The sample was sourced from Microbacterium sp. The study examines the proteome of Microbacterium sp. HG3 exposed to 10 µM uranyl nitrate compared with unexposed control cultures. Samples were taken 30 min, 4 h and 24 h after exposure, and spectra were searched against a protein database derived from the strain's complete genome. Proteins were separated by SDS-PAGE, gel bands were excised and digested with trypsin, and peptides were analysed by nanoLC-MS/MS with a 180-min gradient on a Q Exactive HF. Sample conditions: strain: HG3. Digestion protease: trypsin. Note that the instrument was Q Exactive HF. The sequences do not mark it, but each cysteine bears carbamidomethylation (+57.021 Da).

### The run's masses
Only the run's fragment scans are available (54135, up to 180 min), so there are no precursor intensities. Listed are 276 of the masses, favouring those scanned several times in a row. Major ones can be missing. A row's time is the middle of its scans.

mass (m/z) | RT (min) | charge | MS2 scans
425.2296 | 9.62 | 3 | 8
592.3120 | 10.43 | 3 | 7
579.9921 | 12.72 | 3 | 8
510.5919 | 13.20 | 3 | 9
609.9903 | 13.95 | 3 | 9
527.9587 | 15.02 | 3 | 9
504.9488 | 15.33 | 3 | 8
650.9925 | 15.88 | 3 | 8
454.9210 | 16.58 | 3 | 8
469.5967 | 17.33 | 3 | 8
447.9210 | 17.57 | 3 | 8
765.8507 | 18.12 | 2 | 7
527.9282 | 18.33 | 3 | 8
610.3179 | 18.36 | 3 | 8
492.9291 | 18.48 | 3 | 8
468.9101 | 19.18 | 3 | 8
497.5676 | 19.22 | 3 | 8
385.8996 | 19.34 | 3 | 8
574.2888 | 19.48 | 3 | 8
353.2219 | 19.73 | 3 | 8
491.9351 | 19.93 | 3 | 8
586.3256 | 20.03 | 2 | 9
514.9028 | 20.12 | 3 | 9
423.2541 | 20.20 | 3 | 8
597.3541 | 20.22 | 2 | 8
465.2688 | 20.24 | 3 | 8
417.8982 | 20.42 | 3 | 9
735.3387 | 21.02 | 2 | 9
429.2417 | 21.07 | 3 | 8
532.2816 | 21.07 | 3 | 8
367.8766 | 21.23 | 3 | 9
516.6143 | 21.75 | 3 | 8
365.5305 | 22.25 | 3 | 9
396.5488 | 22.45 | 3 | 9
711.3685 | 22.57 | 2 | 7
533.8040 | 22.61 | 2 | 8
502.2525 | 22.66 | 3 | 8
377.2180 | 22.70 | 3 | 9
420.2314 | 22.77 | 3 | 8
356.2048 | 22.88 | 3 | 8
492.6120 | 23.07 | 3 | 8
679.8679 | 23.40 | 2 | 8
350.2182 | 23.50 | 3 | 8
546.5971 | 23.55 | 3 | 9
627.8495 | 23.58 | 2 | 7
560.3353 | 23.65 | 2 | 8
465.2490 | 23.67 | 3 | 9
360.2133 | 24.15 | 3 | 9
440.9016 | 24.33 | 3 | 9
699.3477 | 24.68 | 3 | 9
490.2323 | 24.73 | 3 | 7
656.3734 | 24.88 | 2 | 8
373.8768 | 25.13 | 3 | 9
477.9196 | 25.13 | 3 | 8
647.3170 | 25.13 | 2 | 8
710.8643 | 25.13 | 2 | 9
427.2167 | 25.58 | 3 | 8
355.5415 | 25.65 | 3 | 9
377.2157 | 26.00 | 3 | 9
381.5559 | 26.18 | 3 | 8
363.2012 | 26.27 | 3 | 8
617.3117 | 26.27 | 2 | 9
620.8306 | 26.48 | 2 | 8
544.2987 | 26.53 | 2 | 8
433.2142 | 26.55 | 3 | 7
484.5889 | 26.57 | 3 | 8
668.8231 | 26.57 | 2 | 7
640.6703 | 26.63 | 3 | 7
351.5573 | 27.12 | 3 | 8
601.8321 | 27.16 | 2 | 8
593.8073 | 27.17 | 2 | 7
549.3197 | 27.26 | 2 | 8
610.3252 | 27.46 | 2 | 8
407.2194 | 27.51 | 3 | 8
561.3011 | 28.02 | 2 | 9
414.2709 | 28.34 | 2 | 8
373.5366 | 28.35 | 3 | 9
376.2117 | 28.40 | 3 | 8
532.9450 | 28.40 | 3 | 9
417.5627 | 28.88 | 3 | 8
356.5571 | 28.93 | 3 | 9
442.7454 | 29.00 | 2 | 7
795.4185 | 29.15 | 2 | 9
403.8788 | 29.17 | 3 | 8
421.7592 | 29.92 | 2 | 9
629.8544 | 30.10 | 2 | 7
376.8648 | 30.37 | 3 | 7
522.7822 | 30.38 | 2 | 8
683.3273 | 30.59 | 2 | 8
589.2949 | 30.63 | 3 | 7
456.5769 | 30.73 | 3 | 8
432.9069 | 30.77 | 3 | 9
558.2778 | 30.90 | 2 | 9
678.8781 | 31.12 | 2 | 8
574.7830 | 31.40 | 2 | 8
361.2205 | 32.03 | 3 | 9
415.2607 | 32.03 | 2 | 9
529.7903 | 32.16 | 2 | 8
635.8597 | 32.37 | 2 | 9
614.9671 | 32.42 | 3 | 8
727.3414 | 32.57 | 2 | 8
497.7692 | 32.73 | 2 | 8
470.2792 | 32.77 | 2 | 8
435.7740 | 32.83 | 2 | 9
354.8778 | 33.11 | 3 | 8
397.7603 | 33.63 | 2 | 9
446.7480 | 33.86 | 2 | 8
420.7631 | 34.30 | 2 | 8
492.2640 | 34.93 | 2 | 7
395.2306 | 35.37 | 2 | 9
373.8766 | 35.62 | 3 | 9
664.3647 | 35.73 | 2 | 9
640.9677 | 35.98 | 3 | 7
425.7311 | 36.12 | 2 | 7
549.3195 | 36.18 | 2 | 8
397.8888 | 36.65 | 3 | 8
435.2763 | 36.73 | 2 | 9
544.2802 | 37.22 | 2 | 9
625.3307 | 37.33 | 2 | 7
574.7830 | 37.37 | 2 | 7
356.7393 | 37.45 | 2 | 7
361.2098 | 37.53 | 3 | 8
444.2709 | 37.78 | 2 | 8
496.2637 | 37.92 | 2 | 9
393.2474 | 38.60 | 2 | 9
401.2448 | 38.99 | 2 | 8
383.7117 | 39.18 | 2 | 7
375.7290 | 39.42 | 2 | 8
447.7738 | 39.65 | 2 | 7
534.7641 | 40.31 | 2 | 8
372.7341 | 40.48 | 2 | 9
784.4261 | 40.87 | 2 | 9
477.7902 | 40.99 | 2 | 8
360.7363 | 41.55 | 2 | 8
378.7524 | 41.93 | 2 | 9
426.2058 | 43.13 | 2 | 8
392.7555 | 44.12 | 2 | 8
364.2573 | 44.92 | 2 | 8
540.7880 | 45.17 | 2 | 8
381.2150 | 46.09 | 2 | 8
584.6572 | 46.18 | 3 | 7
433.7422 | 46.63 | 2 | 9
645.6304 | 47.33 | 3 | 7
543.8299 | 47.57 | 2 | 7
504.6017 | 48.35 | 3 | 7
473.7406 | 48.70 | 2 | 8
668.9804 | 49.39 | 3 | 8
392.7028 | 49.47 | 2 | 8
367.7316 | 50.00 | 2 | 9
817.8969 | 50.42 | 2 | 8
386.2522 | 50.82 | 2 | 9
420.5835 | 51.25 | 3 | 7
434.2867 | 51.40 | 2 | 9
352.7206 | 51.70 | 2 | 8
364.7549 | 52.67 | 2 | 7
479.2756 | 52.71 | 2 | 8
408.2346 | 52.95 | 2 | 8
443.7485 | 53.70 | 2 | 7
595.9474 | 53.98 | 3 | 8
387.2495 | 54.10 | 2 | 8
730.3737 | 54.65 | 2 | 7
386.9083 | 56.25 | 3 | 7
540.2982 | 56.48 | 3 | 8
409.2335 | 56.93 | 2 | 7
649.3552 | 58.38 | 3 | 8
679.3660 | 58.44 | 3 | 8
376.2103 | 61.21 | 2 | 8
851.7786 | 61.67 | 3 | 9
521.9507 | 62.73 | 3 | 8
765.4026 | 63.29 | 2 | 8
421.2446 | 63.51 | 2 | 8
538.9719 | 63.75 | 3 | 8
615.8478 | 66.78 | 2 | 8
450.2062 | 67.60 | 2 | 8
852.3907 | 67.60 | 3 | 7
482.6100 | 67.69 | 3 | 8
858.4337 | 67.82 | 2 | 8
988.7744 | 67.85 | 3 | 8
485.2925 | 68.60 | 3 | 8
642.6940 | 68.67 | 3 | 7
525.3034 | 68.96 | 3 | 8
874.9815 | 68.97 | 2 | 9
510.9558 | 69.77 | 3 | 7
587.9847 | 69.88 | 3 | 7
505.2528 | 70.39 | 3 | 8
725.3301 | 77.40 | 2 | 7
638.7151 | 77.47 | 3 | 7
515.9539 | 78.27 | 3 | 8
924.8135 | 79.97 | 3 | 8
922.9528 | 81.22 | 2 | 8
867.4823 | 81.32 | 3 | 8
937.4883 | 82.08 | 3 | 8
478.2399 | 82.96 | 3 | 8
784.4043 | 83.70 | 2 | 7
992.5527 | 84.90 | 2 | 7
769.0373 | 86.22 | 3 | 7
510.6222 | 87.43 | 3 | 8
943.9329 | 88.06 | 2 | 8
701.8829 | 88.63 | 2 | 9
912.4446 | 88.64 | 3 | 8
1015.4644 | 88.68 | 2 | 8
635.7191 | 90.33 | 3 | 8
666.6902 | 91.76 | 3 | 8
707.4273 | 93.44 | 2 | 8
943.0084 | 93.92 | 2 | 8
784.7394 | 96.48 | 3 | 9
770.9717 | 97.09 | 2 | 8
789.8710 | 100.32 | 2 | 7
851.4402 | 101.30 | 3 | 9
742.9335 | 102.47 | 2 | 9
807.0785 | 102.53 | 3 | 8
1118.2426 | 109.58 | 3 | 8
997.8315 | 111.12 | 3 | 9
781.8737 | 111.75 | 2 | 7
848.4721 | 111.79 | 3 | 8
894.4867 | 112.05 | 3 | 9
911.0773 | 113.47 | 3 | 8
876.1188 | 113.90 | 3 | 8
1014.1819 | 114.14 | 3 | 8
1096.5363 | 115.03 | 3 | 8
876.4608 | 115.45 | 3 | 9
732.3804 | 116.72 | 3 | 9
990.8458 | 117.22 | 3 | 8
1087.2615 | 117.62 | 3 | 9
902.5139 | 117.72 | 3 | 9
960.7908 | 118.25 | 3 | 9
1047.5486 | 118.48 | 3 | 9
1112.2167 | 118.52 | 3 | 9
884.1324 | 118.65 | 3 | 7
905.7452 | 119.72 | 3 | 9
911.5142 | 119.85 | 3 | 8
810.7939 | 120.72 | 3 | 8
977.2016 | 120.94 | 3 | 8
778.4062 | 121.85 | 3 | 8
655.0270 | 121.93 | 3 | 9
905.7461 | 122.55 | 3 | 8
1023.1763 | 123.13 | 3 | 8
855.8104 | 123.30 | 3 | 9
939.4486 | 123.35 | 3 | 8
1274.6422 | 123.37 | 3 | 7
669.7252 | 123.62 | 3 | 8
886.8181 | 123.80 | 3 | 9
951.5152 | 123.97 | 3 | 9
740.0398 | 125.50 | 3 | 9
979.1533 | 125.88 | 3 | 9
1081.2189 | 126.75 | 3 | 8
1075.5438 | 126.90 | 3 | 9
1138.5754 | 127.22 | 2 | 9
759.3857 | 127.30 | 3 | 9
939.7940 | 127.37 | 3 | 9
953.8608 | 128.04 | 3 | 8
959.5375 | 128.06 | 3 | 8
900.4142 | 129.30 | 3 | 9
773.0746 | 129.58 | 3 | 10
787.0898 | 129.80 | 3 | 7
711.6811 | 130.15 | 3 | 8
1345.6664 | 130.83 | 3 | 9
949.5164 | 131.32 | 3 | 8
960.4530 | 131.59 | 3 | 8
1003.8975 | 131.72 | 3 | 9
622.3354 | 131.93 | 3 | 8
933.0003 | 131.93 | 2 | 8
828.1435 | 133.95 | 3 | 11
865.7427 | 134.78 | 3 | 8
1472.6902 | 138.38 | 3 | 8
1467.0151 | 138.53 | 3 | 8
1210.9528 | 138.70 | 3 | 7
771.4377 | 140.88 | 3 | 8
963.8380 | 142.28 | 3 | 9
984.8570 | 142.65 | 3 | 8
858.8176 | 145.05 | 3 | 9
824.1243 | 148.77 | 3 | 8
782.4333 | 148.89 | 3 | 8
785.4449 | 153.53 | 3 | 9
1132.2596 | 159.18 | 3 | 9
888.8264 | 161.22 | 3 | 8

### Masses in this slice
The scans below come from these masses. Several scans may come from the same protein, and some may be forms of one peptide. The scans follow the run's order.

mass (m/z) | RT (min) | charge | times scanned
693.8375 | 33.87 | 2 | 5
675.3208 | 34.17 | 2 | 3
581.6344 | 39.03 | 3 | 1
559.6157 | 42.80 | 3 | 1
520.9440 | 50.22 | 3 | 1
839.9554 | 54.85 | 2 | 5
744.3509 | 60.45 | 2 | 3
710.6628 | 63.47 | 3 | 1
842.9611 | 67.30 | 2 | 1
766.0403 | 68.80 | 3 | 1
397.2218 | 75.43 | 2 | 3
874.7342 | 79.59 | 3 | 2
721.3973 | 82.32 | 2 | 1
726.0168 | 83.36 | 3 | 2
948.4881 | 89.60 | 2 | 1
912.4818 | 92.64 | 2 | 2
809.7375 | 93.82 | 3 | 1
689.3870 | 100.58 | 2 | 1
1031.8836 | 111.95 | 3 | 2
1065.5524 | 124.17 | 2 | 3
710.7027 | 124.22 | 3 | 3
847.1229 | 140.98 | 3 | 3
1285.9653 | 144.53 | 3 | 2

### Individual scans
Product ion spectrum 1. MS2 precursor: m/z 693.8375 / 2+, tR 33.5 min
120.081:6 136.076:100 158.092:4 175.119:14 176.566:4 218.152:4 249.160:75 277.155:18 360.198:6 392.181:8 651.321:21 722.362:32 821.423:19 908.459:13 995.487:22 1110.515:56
Fragment assignments: 136.076 = Y immonium, 249.160 = a2, 1110.515 = y11, 722.362 = y7, 995.487 = y10, 651.321 = y6, 821.423 = y8, 277.155 = b2, 175.119 = y1, 908.459 = y9, 392.181 = b3, 360.198 = y4, 158.092 = y1-NH3
Candidate peptides:
* YLDSSVAYQGAGR - 99%
From: Thymidylate kinase (tmk, A0A147EUF7, Microbacterium testaceum)

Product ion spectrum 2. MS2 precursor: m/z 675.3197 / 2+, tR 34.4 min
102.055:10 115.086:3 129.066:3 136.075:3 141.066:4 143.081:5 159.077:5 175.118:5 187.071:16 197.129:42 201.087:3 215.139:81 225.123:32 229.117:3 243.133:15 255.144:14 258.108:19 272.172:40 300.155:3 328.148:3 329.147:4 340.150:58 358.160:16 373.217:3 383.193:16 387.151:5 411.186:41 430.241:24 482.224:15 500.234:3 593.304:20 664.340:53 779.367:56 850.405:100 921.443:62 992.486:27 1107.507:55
Fragment assignments: 850.405 = y8, 215.139 = a2, 921.443 = y9, 340.150 = b3-H2O, 779.367 = y7, 1107.507 = y11, 664.340 = y6, 411.186 = b4-H2O, 272.172 = y2, 225.123 = b2-H2O, 992.486 = y10, 430.241 = y4, 593.304 = y5, 258.108 = int. DAA, 187.071 = int. DA, 358.160 = b3, 482.224 = b5-H2O, 243.133 = b2, 255.144 = y2-NH3, 102.055 = a1, 143.081 = int. AA, 175.118 = y1, 159.077 = int. GT, 329.147 = int. DAAA, 141.066 = int. GT-H2O, 115.086 = int. AA-CO, 136.075 = Y immonium, 300.155 = int. LDA, 229.117 = int. LD, 500.234 = b5, 373.217 = y3
Candidate peptides:
* ELDAAADAYGTPR - 99%

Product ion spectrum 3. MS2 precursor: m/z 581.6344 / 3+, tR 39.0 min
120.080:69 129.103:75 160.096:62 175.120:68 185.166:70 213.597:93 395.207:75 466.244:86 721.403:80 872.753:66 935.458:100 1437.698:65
Fragment assignments: 935.458 = y9, 466.244 = y4, 721.403 = b7, 395.207 = b4, 175.120 = y1
Candidate peptides:
* HGISIVNSPGTVDAGYR - 90%
From: dUTP diphosphatase (dut, A0ACD4BAU4, Microbacterium maritypicum)

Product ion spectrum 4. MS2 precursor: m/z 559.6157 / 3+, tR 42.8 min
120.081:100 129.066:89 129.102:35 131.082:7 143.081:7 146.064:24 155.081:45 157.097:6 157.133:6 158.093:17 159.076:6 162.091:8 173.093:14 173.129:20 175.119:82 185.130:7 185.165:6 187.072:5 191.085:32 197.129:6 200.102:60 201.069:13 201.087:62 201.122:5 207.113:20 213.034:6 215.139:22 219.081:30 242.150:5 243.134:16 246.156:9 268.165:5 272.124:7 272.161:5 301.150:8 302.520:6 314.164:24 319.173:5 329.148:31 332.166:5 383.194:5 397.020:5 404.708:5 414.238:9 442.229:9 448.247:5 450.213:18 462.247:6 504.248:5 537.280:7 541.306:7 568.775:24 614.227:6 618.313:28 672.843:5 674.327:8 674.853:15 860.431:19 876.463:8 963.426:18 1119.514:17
Fragment assignments: 120.081 = F immonium, 129.066 = b2, 175.119 = y1, 201.087 = int. AE, 200.102 = b3, 129.102 = int. VG-CO, 329.148 = b4, 618.313 = y12 2+, 568.775 = y11 2+, 215.139 = int. EL-CO, 963.426 = y9-NH3, 1119.514 = y11-NH3, 158.093 = y1-NH3, 243.134 = int. EL, 674.853 = y13 2+, 173.093 = int. AE-CO, 414.238 = a5, 442.229 = b5, 301.150 = a4, 143.081 = int. AA, 537.280 = y5, 272.124 = int. AAE, 131.082 = int. SA-CO, 541.306 = b6, 159.076 = int. SA, 462.247 = y4-H2O, 157.097 = int. VG, 404.708 = y7 2+
Candidate peptides:
* GAAELVGVGDDRGSAFR - 99%
Probable second peptide in the scan: MSIAAGERPLAEMGSR [z=3] - 219.081 = b2, 319.173 = y3, 332.166 = b3, 450.213 = y4, 860.431 = y8

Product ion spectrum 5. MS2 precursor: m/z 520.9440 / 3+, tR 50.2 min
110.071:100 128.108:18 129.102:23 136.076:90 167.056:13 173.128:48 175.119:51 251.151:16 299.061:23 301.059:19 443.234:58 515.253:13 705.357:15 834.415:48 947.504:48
Fragment assignments: 110.071 = H immonium, 136.076 = Y immonium, 443.234 = y4, 175.119 = y1, 947.504 = y8, 173.128 = a2, 834.415 = y7, 251.151 = int. LH, 705.357 = y6
Candidate peptides:
* VTYLHIEYVGPNR - 90%
From: Cation diffusion facilitator transporter (MLI01_21980, A0A4Y4BBP0, Microbacterium maritypicum)

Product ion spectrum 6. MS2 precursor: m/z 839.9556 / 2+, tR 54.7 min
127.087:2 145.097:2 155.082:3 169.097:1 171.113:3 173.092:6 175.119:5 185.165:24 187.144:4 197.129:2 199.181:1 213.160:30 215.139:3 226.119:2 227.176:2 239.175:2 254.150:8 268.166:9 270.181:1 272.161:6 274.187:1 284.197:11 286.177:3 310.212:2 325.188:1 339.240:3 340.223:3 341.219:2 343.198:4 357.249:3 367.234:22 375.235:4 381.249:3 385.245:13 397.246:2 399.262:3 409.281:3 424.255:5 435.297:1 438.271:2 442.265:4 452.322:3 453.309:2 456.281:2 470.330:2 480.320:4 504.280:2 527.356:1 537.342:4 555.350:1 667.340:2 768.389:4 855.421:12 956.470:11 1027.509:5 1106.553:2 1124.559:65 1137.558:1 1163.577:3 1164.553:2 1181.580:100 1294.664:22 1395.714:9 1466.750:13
Fragment assignments: 1181.580 = y11, 1124.559 = y10, 213.160 = b2, 185.165 = a2, 1294.664 = y12, 367.234 = b4-H2O, 1466.750 = y14, 385.245 = b4, 855.421 = y7, 284.197 = b3, 956.470 = y8, 268.166 = int. LGP, 1395.714 = y13, 254.150 = int. VAT-H2O, 272.161 = int. VAT, 173.092 = int. AT, 175.119 = y1, 1027.509 = y9, 537.342 = b6-H2O, 480.320 = b5-H2O, 768.389 = y6, 343.198 = int. ATLG, 187.144 = int. TL-CO, 375.235 = y3, 215.139 = int. TL, 1163.577 = y11-H2O, 357.249 = a4, 286.177 = int. ATL, 171.113 = int. VA, 155.082 = int. GP, 667.340 = y5, 127.087 = int. GP-CO, 226.119 = int. GPA, 1106.553 = y10-H2O, 1164.553 = y11-NH3, 145.097 = int. AT-CO, 197.129 = int. TL-H2O, 504.280 = y4, 555.350 = b6, 527.356 = a6, 274.187 = y2, 169.097 = int. PA
Candidate peptides:
* IVATLGPATSTYETVR - 99%
From: Pyruvate kinase (pyk, A0AAD4A091, Microbacterium maritypicum)

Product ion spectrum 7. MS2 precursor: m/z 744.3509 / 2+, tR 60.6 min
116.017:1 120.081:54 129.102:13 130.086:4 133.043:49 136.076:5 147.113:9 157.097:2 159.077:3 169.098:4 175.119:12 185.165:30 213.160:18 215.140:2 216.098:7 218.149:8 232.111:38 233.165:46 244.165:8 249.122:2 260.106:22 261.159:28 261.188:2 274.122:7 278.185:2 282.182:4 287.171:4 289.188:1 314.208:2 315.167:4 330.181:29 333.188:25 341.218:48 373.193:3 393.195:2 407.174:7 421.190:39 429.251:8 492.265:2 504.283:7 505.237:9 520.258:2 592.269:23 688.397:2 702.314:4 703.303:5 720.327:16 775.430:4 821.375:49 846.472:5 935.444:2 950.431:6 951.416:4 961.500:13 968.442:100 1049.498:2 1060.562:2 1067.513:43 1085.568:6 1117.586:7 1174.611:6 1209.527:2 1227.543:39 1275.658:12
Fragment assignments: 968.442 = y9, 120.081 = F immonium, 821.375 = y8, 133.043 = C(cam) immonium, 233.165 = a2, 1067.513 = y10, 421.190 = b3, 1227.543 = y11, 232.111 = int. CV-CO, 261.159 = b2, 333.188 = y3, 592.269 = y6, 260.106 = int. CV, 720.327 = y7, 175.119 = y1, 505.237 = y5, 407.174 = int. CVF, 274.122 = int. LC, 216.098 = int. QS, 950.431 = y9-H2O, 703.303 = y7-NH3, 951.416 = y9-NH3, 702.314 = y7-H2O, 373.193 = int. LCV, 159.077 = int. SA, 393.195 = a3, 520.258 = b4, 1209.527 = y11-H2O, 1049.498 = y10-H2O, 492.265 = a4, 249.122 = int. FT
Candidate peptides:
* FLCVFTQSGDSAR - 99%
From: Pyruvate kinase (pyk, A0AAD4A091, Microbacterium maritypicum)
Probable second peptide in the scan: VLTGGVDASALYPPK [z=2] - 147.113 = y1, 213.160 = b2, 244.165 = y2, 314.208 = b3, 341.218 = y3, 504.283 = y4, 775.430 = y7, 846.472 = y8, 961.500 = y9, 1060.562 = y10, 1117.586 = y11, 1174.611 = y12, 1275.658 = y13

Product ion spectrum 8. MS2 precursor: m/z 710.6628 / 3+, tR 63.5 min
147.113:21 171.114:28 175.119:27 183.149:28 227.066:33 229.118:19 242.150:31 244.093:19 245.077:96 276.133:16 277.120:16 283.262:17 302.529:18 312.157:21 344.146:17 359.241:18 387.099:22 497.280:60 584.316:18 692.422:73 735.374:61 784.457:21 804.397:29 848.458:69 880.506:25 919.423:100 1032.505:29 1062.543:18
Fragment assignments: 692.422 = y6, 227.066 = b2-NH3, 175.119 = y1, 880.506 = y8, 387.099 = b3-NH3, 244.093 = b2, 359.241 = y3
Candidate peptides:
* QDCPLCAEFESTPHVLAR - 90%

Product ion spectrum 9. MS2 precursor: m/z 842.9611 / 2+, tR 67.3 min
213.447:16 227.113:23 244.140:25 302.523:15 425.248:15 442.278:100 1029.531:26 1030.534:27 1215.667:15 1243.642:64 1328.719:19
Fragment assignments: 442.278 = y4, 1243.642 = b11, 244.140 = b2, 227.113 = b2-NH3, 1328.719 = y12, 425.248 = y4-NH3
Candidate peptides:
* SRIPMIAFTPEPGIR - 60%
From: Pyruvate kinase (pyk, A0AAD4A091, Microbacterium maritypicum), if the peptide is right

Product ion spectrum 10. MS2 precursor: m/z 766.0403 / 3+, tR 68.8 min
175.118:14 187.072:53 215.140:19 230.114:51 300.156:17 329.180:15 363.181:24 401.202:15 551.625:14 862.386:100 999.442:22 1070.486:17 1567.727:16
Fragment assignments: 862.386 = y7, 187.072 = b2, 230.114 = int. TQ, 363.181 = y3, 999.442 = y8, 215.140 = int. LT, 1070.486 = y9, 300.156 = b3, 1567.727 = y14, 329.180 = int. TQV, 401.202 = b4, 175.118 = y1
Candidate peptides:
* GELTQVTPSEALAHPTWDMGR - 90%

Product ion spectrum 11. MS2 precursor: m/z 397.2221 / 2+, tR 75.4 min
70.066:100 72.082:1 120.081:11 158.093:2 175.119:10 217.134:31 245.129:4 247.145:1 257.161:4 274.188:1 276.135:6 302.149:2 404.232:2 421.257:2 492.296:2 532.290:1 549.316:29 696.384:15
Fragment assignments: 70.066 = P immonium, 217.134 = a2, 549.316 = y5, 120.081 = F immonium, 175.119 = y1, 245.129 = b2, 158.093 = y1-NH3, 492.296 = y4, 302.149 = b3, 532.290 = y5-NH3
Candidate peptides:
* FPGFLGR - 85%
* PFGFLGR - 5%
From: Rieske (2Fe-2S) protein (RSA3_06920, A0A147F8S8, Microbacterium testaceum)

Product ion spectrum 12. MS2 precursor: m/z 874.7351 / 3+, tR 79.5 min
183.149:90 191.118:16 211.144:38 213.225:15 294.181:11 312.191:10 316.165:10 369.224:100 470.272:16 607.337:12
Fragment assignments: 369.224 = y3, 183.149 = int. PL-CO, 211.144 = int. PL, 191.118 = a2, 470.272 = y4, 607.337 = y5, 294.181 = int. PLT-H2O, 312.191 = int. PLT, 316.165 = b3
Candidate peptides:
* FAPLTSYAGDVDCNGFWNHTPPR - 60%
From: Uncharacterized protein (PWF71_14700, A0AAJ5VA82, Microbacterium maritypicum), if the peptide is right

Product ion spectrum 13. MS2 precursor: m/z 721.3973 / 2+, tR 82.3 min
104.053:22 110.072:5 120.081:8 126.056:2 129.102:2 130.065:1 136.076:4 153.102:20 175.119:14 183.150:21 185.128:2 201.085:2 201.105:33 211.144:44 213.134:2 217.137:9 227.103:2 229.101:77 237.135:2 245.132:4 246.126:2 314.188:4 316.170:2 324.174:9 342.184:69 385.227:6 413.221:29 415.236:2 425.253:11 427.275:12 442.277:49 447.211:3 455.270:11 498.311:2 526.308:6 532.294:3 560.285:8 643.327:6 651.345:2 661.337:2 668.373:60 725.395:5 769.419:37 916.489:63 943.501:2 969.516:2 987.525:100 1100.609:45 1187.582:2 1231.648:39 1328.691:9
Fragment assignments: 987.525 = y9, 229.101 = int. PM, 342.184 = b3, 916.489 = y8, 668.373 = y6, 442.277 = y4, 1100.609 = y10, 211.144 = b2, 1231.648 = y11, 769.419 = y7, 201.105 = int. PM-CO, 413.221 = int. PMIA, 104.053 = M immonium, 183.150 = a2, 175.119 = y1, 427.275 = a4, 455.270 = b4, 425.253 = y4-NH3, 217.137 = int. MI-CO, 324.174 = b3-H2O, 120.081 = F immonium, 526.308 = b5, 245.132 = int. MI, 314.188 = a3, 185.128 = int. IA, 498.311 = a5, 227.103 = int. PE, 661.337 = int. PMIAFT, 316.170 = int. MIA, 651.345 = y6-NH3, 969.516 = y9-H2O
Candidate peptides:
* IPMIAFTPEPGIR - 75%
* IPMLAFTPEPGIR - 25%
From: Pyruvate kinase (pyk, A0AAD4A091, Microbacterium maritypicum)

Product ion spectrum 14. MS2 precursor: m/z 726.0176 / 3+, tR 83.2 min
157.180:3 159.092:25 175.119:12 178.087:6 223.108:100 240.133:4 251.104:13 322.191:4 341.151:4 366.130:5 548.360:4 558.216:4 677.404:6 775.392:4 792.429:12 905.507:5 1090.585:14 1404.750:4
Fragment assignments: 223.108 = a2, 159.092 = W immonium, 1090.585 = y9, 251.104 = b2, 792.429 = y6, 175.119 = y1, 677.404 = y5, 905.507 = y7, 366.130 = b3, 548.360 = y4, 775.392 = y6-NH3, 322.191 = y2, 1404.750 = y12
Candidate peptides:
* SYDGYWGEKGQIDEIIFR - 99%

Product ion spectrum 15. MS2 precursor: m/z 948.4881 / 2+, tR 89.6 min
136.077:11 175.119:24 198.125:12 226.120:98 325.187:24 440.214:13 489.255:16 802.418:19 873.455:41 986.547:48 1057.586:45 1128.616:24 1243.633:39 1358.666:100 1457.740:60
Fragment assignments: 1358.666 = y12, 226.120 = int. PQ, 1457.740 = y13, 986.547 = y8, 1057.586 = y9, 873.455 = y7, 1243.633 = y11, 1128.616 = y10, 325.187 = int. PQV, 175.119 = y1, 802.418 = y6, 489.255 = y3, 440.214 = int. PQVD, 198.125 = int. PQ-CO
Candidate peptides:
* VNPQVDDAALAEALWQR - 99%

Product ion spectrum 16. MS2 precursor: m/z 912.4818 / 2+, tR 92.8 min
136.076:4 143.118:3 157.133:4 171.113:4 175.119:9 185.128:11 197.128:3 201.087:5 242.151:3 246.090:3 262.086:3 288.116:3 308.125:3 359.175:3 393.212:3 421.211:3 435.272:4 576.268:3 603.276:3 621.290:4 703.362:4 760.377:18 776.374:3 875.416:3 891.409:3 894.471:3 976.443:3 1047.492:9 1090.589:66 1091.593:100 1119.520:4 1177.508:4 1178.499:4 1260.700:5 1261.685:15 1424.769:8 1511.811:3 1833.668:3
Fragment assignments: 1090.589 = y10, 185.128 = b2, 175.119 = y1, 1260.700 = y12, 136.076 = Y immonium, 157.133 = a2, 621.290 = b6, 435.272 = y3, 603.276 = b6-H2O, 308.125 = int. SYG, 894.471 = y8, 421.211 = int. SYGI
Candidate peptides:
* IAESYGIPVVSTGDIFR - 90%
From: Adenylate kinase (NMQ05_14495, A0ACD4B474, Microbacterium maritypicum)

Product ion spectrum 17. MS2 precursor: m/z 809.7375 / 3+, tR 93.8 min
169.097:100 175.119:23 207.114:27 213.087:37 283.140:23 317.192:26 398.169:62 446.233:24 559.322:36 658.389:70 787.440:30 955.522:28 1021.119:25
Fragment assignments: 169.097 = int. PA, 658.389 = y6, 213.087 = int. PD, 559.322 = y5, 787.440 = y7, 955.522 = y9, 317.192 = y3, 446.233 = y4, 175.119 = y1
Candidate peptides:
* TGAINLGQGFPDEDGPAEVLEAAR - 90%
From: Aminotransferase (MLI01_17240, A0A4Y4B7R7, Microbacterium maritypicum)

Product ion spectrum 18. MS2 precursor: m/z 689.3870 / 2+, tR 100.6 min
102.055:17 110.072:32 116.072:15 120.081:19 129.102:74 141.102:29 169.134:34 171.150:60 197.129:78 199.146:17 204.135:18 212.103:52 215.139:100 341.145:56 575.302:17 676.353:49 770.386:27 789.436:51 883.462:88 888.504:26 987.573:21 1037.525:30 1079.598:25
Fragment assignments: -
Candidate peptides: not identified
Part of the spectrum fits: FAEHSVVIPVVVITELEGK [z=3] - 204.135 = y2, 575.302 = y5, 676.353 = y6, 770.386 = b7, 789.436 = y7, 883.462 = b8, 888.504 = y8, 987.573 = y9

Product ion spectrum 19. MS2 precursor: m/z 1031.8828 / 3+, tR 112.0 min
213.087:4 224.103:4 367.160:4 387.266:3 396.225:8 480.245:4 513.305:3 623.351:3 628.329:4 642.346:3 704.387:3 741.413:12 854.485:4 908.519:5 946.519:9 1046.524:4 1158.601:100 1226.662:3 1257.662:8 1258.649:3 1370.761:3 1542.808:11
Fragment assignments: 1158.601 = y10, 1542.808 = y14, 946.519 = y8, 1257.662 = y11, 396.225 = int. PLGQ, 367.160 = b4-H2O, 480.245 = b5-H2O, 213.087 = int. PD, 623.351 = int. PLGQQV, 1370.761 = y12, 704.387 = y6, 387.266 = y3
Candidate peptides:
* EGTPLGQQVTAILDKGDLVPDELTSEIVR - 90%
From: Adenylate kinase (NMQ05_14495, A0ACD4B474, Microbacterium maritypicum)

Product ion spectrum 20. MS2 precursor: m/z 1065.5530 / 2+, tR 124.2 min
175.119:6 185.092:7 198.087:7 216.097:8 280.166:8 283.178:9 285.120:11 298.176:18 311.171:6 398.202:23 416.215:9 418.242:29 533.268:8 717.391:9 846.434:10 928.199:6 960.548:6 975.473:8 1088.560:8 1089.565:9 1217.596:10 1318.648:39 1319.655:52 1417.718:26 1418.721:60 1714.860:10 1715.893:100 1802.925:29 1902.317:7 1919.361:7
Fragment assignments: 1319.655 = y12 iso1, 1318.648 = y12, 418.242 = y4, 1417.718 = y13, 398.202 = b5-H2O, 298.176 = int. LSP, 846.434 = y8, 1217.596 = y11, 1089.565 = y10 iso1, 717.391 = y7, 416.215 = b5, 216.097 = b3, 533.268 = y5, 975.473 = y9, 1088.560 = y10, 280.166 = int. LSP-H2O, 198.087 = b3-H2O, 311.171 = b4-H2O, 175.119 = y1
Candidate peptides:
* GGTLSPSIVTELEEALDTAAR - 99%

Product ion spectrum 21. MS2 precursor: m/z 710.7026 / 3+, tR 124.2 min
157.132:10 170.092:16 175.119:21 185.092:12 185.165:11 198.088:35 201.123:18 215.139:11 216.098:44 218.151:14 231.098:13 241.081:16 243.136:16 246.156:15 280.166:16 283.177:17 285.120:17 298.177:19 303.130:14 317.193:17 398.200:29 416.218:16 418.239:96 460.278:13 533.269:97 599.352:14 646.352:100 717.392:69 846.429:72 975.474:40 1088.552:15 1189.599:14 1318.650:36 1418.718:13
The same neutral mass as scan 20, in a different charge state and at about the same time. The peaks in common include that scan's y1, y4, y5, y7, y8, y9, y10 and y12.
Fragment assignments: 646.352 = y6, 533.269 = y5, 418.239 = y4, 846.429 = y8, 717.392 = y7, 216.098 = b3, 975.474 = y9, 1318.650 = y12, 198.088 = b3-H2O, 398.200 = b5-H2O, 175.119 = y1, 298.177 = int. LSP, 201.123 = int. LS, 317.193 = y3, 243.136 = int. EL, 280.166 = int. LSP-H2O, 416.218 = b5, 246.156 = y2, 1088.552 = y10, 231.098 = int. TE, 185.092 = int. SP, 215.139 = int. TL
Candidate peptides:
* GGTLSPSIVTELEEALDTAAR - 98%

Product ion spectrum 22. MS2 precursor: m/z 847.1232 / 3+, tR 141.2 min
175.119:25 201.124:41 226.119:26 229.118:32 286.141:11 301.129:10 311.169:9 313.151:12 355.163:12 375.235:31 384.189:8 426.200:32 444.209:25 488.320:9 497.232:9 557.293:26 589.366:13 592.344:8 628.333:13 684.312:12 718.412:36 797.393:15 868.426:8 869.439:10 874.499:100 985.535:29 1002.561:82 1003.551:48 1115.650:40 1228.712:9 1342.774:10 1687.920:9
Fragment assignments: 874.499 = y8, 1002.561 = y9, 201.124 = a2, 1115.650 = y10, 718.412 = y6, 426.200 = b5-H2O, 229.118 = b2, 375.235 = y3, 985.535 = y9-NH3, 226.119 = int. PQ, 557.293 = b6, 175.119 = y1, 444.209 = b5, 628.333 = b7, 589.366 = y5, 355.163 = b4-H2O, 684.312 = int. PQSAWN, 313.151 = int. PQS, 286.141 = b3, 1342.774 = y12, 301.129 = int. WN, 488.320 = y4, 1228.712 = y11, 384.189 = int. APQS
Candidate peptides:
* DLGSAIAPQSAWNLIQGVETLSLR - 99%
From: Bifunctional o-acetylhomoserine/o-acetylserine sulfhydrylase (PWF71_10400, A0AAJ5SJU6, Microbacterium maritypicum)

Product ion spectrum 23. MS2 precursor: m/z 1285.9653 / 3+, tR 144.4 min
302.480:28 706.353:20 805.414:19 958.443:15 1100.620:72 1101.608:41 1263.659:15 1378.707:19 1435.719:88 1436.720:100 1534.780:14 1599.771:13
Fragment assignments: 1436.720 = y13 iso1, 1435.719 = y13, 1100.620 = y10, 706.353 = y6, 805.414 = y7, 1378.707 = y12, 958.443 = b10, 1263.659 = y11, 1534.780 = y14, 1599.771 = b17
Candidate peptides:
* AETSDVANAVLDGADAVM[Oxidation]LSGETSVGDYPVVVVETMAR as its M+1 isotope - 60%
From: Pyruvate kinase (pyk, A0AAD4A091, Microbacterium maritypicum), if the peptide is right

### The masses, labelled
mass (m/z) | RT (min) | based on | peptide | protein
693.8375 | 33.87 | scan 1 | YLDSSVAYQGAGR | tmk
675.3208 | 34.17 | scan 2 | ELDAAADAYGTPR | -
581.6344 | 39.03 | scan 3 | HGISIVNSPGTVDAGYR | dut
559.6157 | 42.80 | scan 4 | GAAELVGVGDDRGSAFR | -
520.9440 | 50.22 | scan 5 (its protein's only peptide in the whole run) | VTYLHIEYVGPNR | Cation diffusion facilitator transporter (A0A4Y4BBP0) (rests on one peptide)
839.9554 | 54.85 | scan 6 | IVATLGPATSTYETVR | pyk
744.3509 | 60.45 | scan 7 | FLCVFTQSGDSAR | pyk
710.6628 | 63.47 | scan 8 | QDCPLCAEFESTPHVLAR | -
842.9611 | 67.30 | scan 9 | SRIPMIAFTPEPGIR (uncertain) | pyk, if the peptide is right
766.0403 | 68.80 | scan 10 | GELTQVTPSEALAHPTWDMGR | -
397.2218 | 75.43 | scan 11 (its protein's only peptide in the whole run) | FPGFLGR | Rieske (2Fe-2S) protein (A0A147F8S8) (rests on one peptide)
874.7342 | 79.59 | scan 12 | FAPLTSYAGDVDCNGFWNHTPPR (uncertain) | Uncharacterized protein (A0AAJ5VA82), if the peptide is right
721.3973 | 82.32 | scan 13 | IPMIAFTPEPGIR (I or L uncertain) | pyk
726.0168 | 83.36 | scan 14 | SYDGYWGEKGQIDEIIFR | -
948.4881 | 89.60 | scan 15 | VNPQVDDAALAEALWQR | -
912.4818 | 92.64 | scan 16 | IAESYGIPVVSTGDIFR | Adenylate kinase (A0ACD4B474)
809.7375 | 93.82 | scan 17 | TGAINLGQGFPDEDGPAEVLEAAR | Aminotransferase (A0A4Y4B7R7)
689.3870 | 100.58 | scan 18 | unassigned | -
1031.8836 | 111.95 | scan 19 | EGTPLGQQVTAILDKGDLVPDELTSEIVR | Adenylate kinase (A0ACD4B474)
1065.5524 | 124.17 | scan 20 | GGTLSPSIVTELEEALDTAAR | -
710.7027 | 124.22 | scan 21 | GGTLSPSIVTELEEALDTAAR | -
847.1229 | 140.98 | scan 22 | DLGSAIAPQSAWNLIQGVETLSLR | Bifunctional o-acetylhomoserine/o-acetylserine sulfhydrylase (A0AAJ5SJU6)
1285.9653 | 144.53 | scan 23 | AETSDVANAVLDGADAVM[Oxidation]LSGETSVGDYPVVVVETMAR as its M+1 isotope (uncertain) | pyk, if the peptide is right

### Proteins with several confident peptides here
- Scans 6, 7 and 13: 3 peptides of Pyruvate kinase (pyk, A0AAD4A091, Microbacterium maritypicum). These scans cover residues 6-21, 369-381 and 390-402 of its 482 residues. Scans 9 and 23 may belong here too.
- Scans 16 and 19: 2 peptides of Adenylate kinase (NMQ05_14495, A0ACD4B474, Microbacterium maritypicum). These scans cover residues 24-40 and 45-73 of its 201 residues.